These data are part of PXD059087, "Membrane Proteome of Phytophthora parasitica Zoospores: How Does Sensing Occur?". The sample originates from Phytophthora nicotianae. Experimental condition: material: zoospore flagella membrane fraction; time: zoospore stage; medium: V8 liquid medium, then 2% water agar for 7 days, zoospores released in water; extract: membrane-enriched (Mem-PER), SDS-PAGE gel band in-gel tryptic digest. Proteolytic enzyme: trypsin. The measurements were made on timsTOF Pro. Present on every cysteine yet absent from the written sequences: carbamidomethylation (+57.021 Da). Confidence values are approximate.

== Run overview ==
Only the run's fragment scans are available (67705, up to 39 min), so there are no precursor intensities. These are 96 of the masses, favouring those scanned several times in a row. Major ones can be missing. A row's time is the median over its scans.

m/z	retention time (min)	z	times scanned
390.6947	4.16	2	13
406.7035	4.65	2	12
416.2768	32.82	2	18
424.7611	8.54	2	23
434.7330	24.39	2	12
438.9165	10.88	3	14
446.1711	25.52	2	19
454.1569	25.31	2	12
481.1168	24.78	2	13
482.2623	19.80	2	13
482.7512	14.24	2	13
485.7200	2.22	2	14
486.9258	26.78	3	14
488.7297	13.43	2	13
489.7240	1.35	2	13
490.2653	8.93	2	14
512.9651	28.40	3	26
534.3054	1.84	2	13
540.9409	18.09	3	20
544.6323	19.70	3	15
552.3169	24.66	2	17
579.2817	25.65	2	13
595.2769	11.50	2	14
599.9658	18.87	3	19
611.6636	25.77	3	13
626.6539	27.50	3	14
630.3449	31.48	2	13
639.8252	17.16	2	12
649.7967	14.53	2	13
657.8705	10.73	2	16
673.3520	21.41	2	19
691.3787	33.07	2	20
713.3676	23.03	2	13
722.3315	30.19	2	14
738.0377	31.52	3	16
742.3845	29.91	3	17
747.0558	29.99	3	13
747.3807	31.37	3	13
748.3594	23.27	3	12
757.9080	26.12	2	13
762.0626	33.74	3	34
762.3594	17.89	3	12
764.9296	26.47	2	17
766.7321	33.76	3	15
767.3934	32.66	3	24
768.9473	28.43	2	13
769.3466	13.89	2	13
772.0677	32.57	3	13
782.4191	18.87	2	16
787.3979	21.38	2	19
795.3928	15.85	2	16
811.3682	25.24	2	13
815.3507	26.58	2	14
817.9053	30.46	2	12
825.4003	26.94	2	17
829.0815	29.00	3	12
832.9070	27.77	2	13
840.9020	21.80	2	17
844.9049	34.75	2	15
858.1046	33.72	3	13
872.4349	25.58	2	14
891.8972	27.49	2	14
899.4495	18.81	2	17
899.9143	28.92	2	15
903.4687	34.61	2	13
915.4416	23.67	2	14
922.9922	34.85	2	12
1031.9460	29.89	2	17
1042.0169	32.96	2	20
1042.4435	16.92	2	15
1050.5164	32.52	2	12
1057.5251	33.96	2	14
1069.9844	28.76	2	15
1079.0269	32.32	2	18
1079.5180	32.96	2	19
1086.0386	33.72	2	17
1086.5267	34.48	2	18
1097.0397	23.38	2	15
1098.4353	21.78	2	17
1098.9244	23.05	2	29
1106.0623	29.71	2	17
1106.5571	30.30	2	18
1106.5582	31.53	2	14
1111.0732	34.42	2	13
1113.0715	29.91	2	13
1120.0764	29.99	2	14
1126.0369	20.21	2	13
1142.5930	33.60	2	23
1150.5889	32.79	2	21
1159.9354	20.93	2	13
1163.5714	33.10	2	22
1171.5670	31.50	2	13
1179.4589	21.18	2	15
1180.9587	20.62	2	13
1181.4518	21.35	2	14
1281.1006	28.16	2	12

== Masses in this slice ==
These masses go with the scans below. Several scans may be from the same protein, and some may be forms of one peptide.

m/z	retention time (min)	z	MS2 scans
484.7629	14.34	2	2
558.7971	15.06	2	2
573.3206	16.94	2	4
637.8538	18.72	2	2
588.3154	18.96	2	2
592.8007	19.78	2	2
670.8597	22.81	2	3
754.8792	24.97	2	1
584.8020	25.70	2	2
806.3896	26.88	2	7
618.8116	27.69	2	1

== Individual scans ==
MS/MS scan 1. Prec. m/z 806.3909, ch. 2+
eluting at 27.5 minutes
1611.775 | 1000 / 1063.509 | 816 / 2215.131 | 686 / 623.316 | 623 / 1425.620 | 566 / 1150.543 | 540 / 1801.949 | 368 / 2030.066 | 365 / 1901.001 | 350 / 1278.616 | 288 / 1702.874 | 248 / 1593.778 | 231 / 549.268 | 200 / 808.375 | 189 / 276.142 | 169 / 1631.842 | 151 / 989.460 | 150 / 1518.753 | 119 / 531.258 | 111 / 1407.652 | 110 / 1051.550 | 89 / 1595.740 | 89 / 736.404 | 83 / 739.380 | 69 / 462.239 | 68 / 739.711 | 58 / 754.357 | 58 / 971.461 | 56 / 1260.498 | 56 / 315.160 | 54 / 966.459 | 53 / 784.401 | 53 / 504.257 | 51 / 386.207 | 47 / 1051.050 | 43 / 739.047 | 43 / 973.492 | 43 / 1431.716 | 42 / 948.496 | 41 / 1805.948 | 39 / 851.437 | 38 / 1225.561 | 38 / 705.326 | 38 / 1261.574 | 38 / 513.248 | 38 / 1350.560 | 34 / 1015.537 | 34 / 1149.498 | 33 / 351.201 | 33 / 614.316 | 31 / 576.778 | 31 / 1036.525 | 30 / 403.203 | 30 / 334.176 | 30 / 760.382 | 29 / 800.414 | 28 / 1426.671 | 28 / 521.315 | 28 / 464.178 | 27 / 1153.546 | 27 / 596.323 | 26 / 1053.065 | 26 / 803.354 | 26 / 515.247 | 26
Top hit: SVFQSPDDIPSYTR (99%)
Protein: BRO1 domain-containing protein (L914_02028, W2P1H6)
Ion assignments: 334.176 b3, 462.239 b4, 531.258 b5-18, 549.268 b5, 623.316 y5, 736.404 y6, 754.357 y13-17^2, 851.437 y7, 966.459 y8, 971.461 b9-18, 989.460 b9, 1063.509 y9, 1150.543 y10, 1261.574 y11-17, 1278.616 y11, 1407.652 y12-18, 1611.775 p
Probable second peptide in the scan: SINAEVVAISTDSHHTHLAWVK [z=3] - 386.207 b4, 515.247 b5, 614.316 b6, 1431.716 y12, 1518.753 y13, 1631.842 y14, 1702.874 y15, 1801.949 y16, 1901.001 y17, 2030.066 y18, 2215.131 y20

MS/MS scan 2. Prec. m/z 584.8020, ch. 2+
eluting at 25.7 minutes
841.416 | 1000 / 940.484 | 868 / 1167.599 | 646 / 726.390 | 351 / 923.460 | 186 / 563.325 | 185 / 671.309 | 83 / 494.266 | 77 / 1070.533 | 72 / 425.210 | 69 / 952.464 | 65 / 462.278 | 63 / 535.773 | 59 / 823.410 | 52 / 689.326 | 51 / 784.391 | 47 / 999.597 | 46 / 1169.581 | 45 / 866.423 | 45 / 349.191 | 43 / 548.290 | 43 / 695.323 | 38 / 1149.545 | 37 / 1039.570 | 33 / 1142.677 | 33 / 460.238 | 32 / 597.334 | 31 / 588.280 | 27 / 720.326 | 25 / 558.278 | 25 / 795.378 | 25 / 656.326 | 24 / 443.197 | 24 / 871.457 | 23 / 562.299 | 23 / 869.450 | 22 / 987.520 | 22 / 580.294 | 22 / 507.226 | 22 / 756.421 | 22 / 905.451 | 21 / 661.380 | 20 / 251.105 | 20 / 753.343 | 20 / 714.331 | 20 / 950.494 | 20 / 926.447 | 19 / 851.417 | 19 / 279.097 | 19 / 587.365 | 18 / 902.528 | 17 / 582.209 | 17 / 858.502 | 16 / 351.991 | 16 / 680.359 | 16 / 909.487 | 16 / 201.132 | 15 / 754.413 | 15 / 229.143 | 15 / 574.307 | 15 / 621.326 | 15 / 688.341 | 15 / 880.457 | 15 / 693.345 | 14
Top hit: EVVDYTLMAK (99%)
Protein: BRO1 domain-containing protein (L914_02028, W2P1H6)
Ion assignments: 251.105 int(DY-28), 279.097 int(DY), 349.191 y3, 425.210 b4-18, 462.278 y4, 563.325 y5, 689.326 b6-18, 726.390 y6, 823.410 y7-18, 841.416 y7, 923.460 y8-17, 940.484 y8

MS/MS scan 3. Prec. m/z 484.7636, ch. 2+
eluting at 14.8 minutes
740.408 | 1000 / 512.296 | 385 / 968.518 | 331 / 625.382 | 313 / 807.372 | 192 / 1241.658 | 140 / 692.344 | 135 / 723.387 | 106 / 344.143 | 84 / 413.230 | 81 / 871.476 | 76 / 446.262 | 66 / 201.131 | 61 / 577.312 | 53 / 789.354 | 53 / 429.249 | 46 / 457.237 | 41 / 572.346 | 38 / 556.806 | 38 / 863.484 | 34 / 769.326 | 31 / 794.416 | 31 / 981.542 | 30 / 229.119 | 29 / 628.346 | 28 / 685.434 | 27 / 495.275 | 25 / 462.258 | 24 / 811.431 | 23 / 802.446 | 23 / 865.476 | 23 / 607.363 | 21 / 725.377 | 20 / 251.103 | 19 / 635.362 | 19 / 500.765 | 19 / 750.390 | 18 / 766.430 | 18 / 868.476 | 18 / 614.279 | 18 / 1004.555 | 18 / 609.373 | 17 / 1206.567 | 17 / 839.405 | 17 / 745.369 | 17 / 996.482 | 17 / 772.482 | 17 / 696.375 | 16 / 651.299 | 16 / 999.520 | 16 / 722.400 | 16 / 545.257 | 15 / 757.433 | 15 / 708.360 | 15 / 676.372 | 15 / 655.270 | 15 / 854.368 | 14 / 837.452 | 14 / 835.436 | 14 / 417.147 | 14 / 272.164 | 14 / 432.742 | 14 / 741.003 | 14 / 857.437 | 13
Top hit: DLDIVTHR (99%)
Protein: BRO1 domain-containing protein (L914_02028, W2P1H6)
Ion assignments: 229.119 b2, 344.143 b3, 413.230 y3, 457.237 b4, 495.275 y4-17, 512.296 y4, 607.363 y5-18, 625.382 y5, 722.400 y6-18, 723.387 y6-17, 740.408 y6, 794.416 b7, 968.518 p

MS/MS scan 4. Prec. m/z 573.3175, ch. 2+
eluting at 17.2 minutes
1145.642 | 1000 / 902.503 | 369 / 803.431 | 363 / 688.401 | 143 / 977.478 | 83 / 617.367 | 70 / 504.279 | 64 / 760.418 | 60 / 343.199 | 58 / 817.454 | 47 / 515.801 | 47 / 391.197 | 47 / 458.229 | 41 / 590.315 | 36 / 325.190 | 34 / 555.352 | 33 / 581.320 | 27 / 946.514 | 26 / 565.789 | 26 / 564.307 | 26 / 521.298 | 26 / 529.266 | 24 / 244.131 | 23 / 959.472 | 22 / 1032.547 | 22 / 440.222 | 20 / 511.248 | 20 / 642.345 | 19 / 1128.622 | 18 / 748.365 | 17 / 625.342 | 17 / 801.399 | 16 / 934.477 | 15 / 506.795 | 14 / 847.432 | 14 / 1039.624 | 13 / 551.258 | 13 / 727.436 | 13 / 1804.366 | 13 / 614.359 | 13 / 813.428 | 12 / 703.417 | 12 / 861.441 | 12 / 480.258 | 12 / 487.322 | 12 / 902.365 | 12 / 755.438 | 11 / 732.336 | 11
Top hit: DKVDAILSER (99%)
Protein: BRO1 domain-containing protein (L914_02028, W2P1H6)
Ion assignments: 244.131 b2, 325.190 b3-18, 343.199 b3, 391.197 y3, 440.222 b4-18, 458.229 b4, 504.279 y4, 506.795 y9-18^2, 511.248 b5-18, 515.801 y9^2, 529.266 b5, 564.307 p-18^2, 614.359 a6, 617.367 y5, 642.345 b6, 688.401 y6, 727.436 a7, 755.438 b7, 803.431 y7, 902.503 y8

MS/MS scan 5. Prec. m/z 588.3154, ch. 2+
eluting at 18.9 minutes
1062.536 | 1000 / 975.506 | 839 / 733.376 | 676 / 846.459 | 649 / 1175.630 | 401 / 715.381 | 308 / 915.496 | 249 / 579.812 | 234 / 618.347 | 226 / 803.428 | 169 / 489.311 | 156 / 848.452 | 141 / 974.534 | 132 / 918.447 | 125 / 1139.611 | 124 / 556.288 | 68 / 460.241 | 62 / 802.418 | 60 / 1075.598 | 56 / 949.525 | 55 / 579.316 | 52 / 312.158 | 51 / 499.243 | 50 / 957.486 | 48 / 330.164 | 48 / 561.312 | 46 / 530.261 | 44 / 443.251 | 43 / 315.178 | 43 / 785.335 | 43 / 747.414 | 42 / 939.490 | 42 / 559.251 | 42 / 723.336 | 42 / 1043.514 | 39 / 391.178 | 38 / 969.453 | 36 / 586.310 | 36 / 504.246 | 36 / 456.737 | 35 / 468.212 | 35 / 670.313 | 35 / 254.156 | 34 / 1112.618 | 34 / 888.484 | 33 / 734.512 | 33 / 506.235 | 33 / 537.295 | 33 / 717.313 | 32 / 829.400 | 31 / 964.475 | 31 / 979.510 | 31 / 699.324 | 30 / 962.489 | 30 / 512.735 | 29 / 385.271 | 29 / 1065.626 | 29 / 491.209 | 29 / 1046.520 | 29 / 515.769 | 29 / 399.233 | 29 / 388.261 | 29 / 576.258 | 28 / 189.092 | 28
Top hit: LSELDETQLK (99%)
Protein: BRO1 domain-containing protein (L914_02028, W2P1H6)
Ion assignments: 312.158 b3-18, 330.164 b3, 388.261 y3, 443.251 b4, 489.311 y4, 579.316 p-18^2, 618.347 y5, 733.376 y6, 846.459 y7, 957.486 y8-18, 975.506 y8, 1062.536 y9

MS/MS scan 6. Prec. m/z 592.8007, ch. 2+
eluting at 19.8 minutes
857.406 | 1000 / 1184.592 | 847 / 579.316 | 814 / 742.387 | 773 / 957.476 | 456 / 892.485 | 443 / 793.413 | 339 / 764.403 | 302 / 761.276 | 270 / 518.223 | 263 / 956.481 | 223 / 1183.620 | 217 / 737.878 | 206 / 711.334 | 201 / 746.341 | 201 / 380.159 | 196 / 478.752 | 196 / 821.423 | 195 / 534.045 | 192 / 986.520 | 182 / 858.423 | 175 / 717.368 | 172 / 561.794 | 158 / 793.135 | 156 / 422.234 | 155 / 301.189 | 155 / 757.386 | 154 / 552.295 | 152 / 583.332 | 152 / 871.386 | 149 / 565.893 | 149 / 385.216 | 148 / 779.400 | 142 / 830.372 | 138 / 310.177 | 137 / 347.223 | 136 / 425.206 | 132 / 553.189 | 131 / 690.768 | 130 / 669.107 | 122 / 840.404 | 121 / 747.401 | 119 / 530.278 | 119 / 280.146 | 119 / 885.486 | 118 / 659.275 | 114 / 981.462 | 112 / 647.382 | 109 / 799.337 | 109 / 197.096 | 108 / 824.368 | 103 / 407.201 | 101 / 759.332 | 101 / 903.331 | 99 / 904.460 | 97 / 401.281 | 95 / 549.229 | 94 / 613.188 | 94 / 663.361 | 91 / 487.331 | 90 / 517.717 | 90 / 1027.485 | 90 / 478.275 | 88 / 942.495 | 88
Against scan 2, the neutral mass is about 16.00 Da heavier. Moved by the same mass: that scan's y4 to 478.275, y5 to 579.316, y6 to 742.387, y7 to 857.406, y8 to 956.481.
Top hit: EVVDYTLM(+15.99)AK (99%)
Protein: BRO1 domain-containing protein (L914_02028, W2P1H6)
Ion assignments: 301.189 y3-64, 310.177 b3-18, 425.206 b4-18, 478.275 y4, 478.752 y8^2, 579.316 y5, 742.387 y6, 793.413 y7-64, 857.406 y7, 892.485 y8-64, 956.481 y8, 1184.592 p

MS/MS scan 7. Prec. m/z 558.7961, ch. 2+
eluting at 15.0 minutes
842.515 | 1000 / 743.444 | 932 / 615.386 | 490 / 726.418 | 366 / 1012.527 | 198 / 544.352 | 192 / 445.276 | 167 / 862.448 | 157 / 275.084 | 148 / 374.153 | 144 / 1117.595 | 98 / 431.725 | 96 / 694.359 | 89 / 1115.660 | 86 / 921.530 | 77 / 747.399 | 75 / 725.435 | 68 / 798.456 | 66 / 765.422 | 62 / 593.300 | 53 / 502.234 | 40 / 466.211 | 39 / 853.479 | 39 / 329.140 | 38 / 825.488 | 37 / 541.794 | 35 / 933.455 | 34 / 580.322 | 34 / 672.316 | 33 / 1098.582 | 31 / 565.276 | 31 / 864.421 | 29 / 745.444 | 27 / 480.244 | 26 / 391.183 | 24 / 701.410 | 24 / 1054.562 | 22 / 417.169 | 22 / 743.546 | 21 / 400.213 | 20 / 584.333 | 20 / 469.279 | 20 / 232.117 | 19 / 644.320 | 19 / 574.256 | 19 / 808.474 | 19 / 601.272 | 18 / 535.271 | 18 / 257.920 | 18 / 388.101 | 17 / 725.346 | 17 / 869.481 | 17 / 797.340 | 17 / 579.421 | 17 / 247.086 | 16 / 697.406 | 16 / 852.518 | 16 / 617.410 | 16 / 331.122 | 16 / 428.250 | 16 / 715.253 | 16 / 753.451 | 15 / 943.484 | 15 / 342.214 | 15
Top hit: NCVQAVANLK (99%)
Protein: BRO1 domain-containing protein (L914_02028, W2P1H6)
Ion assignments: 247.086 a2, 275.084 b2, 374.153 b3, 428.250 y4-17, 445.276 y4, 544.352 y5, 615.386 y6, 644.320 a6, 672.316 b6, 725.346 b7-18, 726.418 y7-17, 743.444 y7, 825.488 y8-17, 842.515 y8

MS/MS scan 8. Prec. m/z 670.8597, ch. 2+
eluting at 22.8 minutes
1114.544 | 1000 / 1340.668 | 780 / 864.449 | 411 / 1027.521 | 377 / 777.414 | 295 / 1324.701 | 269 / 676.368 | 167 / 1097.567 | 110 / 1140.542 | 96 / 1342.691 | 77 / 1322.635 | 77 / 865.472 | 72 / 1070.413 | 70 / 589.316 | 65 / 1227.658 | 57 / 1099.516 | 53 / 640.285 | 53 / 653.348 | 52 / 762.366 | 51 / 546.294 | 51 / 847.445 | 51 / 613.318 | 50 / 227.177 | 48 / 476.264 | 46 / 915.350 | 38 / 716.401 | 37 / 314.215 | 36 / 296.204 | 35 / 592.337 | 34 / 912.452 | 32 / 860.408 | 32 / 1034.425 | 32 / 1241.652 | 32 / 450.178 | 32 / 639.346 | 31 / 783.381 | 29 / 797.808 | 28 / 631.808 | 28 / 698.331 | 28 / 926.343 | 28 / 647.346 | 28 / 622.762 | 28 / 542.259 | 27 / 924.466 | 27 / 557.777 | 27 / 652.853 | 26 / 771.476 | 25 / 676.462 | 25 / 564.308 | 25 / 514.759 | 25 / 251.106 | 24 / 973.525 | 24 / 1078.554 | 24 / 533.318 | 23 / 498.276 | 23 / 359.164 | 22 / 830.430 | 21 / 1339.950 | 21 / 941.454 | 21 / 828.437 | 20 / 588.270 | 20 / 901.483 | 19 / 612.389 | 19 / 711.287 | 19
Top hit: LLSYSTSITAER (99%)
Protein: BRO1 domain-containing protein (L914_02028, W2P1H6)
Ion assignments: 227.177 b2, 251.106 int(SY), 546.294 b5-18, 557.777 y10^2, 564.308 b5, 647.346 b6-18, 676.368 y6, 777.414 y7, 864.449 y8, 865.472 b8, 1027.521 y9, 1114.544 y10

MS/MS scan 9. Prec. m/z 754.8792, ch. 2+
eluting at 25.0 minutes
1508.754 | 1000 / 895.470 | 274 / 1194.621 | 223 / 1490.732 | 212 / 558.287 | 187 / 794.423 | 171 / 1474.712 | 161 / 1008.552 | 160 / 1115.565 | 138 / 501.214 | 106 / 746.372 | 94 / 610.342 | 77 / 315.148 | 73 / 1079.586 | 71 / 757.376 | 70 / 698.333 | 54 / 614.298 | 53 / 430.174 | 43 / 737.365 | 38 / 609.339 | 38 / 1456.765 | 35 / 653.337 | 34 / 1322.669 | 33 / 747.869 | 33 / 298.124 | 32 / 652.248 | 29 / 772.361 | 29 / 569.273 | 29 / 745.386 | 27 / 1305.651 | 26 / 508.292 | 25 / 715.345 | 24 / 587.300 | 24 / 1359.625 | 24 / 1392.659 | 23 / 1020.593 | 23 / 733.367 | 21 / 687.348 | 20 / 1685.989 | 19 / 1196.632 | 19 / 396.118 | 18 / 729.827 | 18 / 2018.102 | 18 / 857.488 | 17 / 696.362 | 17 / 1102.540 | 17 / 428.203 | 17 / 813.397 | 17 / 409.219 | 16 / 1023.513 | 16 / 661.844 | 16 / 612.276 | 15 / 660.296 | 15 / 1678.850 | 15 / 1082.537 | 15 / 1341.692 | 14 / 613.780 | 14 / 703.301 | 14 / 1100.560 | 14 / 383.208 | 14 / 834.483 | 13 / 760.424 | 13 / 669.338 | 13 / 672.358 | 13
Top hit: WQDALTGQTVYAR (99%)
Protein: BRO1 domain-containing protein (L914_02028, W2P1H6)
Ion assignments: 298.124 b2-17, 315.148 b2, 409.219 y3, 430.174 b3, 501.214 b4, 508.292 y4, 609.339 y5, 614.298 b5, 653.337 y12-17^2, 661.844 y12^2, 687.348 a6, 715.345 b6, 746.372 p-17^2, 772.361 b7, 794.423 y7, 895.470 y8, 1008.552 y9, 1079.586 y10, 1082.537 b10-18, 1194.621 y11, 1305.651 y12-17, 1322.669 y12, 1508.754 p

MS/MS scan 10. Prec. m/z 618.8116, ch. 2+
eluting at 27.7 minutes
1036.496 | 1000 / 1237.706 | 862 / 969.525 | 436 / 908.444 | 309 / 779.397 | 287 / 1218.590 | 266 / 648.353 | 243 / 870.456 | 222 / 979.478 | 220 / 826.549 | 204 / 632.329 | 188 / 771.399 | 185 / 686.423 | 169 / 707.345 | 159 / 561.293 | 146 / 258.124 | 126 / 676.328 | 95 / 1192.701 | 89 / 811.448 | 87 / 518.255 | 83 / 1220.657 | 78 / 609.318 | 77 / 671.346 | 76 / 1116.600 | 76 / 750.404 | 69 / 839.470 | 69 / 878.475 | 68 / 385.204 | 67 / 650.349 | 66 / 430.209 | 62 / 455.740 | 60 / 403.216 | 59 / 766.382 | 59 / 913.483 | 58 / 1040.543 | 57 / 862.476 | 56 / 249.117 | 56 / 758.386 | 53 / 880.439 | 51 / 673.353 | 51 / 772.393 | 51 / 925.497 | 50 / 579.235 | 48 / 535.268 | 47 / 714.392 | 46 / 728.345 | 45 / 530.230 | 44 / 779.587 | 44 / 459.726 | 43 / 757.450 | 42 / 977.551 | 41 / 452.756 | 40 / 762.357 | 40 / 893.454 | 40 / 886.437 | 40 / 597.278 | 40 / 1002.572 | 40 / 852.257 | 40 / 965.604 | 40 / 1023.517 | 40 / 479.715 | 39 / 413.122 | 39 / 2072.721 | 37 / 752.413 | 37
Top hit: SIGAEFADLGEK (99%)
Protein: BRO1 domain-containing protein (L914_02028, W2P1H6)
Ion assignments: 561.293 y5, 632.329 y6, 676.328 b7, 762.357 y7-17, 779.397 y7, 886.437 b9-18, 908.444 y8, 979.478 y9, 1036.496 y10

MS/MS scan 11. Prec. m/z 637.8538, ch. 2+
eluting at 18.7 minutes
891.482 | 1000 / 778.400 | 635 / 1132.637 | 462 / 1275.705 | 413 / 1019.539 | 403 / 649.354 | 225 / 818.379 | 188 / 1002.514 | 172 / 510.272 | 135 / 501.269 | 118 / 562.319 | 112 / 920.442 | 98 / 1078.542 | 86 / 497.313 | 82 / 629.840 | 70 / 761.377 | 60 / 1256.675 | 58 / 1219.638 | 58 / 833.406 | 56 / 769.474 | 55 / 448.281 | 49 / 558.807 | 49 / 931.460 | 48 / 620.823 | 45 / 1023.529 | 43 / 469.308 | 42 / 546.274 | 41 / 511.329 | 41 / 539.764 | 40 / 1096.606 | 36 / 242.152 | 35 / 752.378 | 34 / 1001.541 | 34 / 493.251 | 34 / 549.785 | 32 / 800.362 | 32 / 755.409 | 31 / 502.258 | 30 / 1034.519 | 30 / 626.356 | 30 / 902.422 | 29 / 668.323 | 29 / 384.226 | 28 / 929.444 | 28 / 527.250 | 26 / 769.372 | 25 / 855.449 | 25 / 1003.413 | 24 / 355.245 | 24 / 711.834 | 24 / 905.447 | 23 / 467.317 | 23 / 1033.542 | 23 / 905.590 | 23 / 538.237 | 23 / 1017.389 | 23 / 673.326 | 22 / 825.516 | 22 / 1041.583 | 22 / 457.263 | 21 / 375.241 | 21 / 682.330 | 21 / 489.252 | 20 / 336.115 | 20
Top hit: AALQLESNTISK (99%)
Protein: BRO1 domain-containing protein (L914_02028, W2P1H6)
Ion assignments: 242.152 int(LQ), 384.226 b4, 448.281 y4, 497.313 b5, 501.269 y9-18^2, 510.272 y9^2, 562.319 y5, 626.356 b6, 649.354 y6, 761.377 y7-17, 778.400 y7, 891.482 y8, 1001.541 y9-18, 1002.514 y9-17, 1019.539 y9, 1132.637 y10

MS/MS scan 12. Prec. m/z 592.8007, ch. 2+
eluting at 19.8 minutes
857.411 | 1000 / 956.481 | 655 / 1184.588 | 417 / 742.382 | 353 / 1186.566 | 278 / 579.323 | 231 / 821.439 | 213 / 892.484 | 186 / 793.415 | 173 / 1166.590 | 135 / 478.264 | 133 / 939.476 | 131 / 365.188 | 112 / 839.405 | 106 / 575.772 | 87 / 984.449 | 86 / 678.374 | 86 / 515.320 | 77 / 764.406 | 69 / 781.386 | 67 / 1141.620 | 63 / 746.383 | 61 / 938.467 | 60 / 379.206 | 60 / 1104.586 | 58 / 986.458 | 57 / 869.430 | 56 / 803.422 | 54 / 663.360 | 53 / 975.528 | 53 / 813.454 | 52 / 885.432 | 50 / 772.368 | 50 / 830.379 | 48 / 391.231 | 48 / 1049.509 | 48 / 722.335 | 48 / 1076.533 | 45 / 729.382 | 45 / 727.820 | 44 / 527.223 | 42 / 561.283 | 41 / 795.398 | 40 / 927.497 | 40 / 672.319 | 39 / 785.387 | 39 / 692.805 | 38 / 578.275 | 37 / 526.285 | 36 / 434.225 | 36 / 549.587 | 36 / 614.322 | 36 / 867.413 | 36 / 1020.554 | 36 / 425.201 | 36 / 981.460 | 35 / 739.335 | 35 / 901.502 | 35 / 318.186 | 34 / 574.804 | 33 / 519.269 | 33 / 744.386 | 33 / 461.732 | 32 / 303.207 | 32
Same precursor as scan 6 and at about the same time. Shared peaks include scan 6's y4, y5, y6, y7 and y8.
Top hit: EVVDYTLM(+15.99)AK (99%)
Protein: BRO1 domain-containing protein (L914_02028, W2P1H6)
Ion assignments: 365.188 y3, 425.201 b4-18, 478.264 y4, 515.320 y5-64, 519.269 y9-18^2, 579.323 y5, 742.382 y6, 793.415 y7-64, 839.405 y7-18, 857.411 y7, 892.484 y8-64, 938.467 y8-18, 956.481 y8, 1184.588 p

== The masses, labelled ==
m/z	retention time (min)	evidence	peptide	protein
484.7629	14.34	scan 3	DLDIVTHR	BRO1 domain-containing protein (W2P1H6)
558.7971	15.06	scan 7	NCVQAVANLK	BRO1 domain-containing protein (W2P1H6)
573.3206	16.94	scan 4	DKVDAILSER	BRO1 domain-containing protein (W2P1H6)
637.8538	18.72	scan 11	AALQLESNTISK	BRO1 domain-containing protein (W2P1H6)
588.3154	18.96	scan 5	LSELDETQLK	BRO1 domain-containing protein (W2P1H6)
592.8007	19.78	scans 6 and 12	EVVDYTLM(+15.99)AK	BRO1 domain-containing protein (W2P1H6)
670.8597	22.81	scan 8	LLSYSTSITAER	BRO1 domain-containing protein (W2P1H6)
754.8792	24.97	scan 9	WQDALTGQTVYAR	BRO1 domain-containing protein (W2P1H6)
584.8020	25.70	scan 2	EVVDYTLMAK	BRO1 domain-containing protein (W2P1H6)
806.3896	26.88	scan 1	SVFQSPDDIPSYTR	BRO1 domain-containing protein (W2P1H6)
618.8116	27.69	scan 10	SIGAEFADLGEK	BRO1 domain-containing protein (W2P1H6)

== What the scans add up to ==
- Scans 1, 2, 3, 4, 5, 6, 7, 8, 9, 10, 11 and 12: 10 peptides of BRO1 domain-containing protein (L914_02028, W2P1H6). These scans cover residues 89-114, 189-201, 224-243, 269-280, 380-389, 432-443, 475-484 and 531-538 of its 617 residues.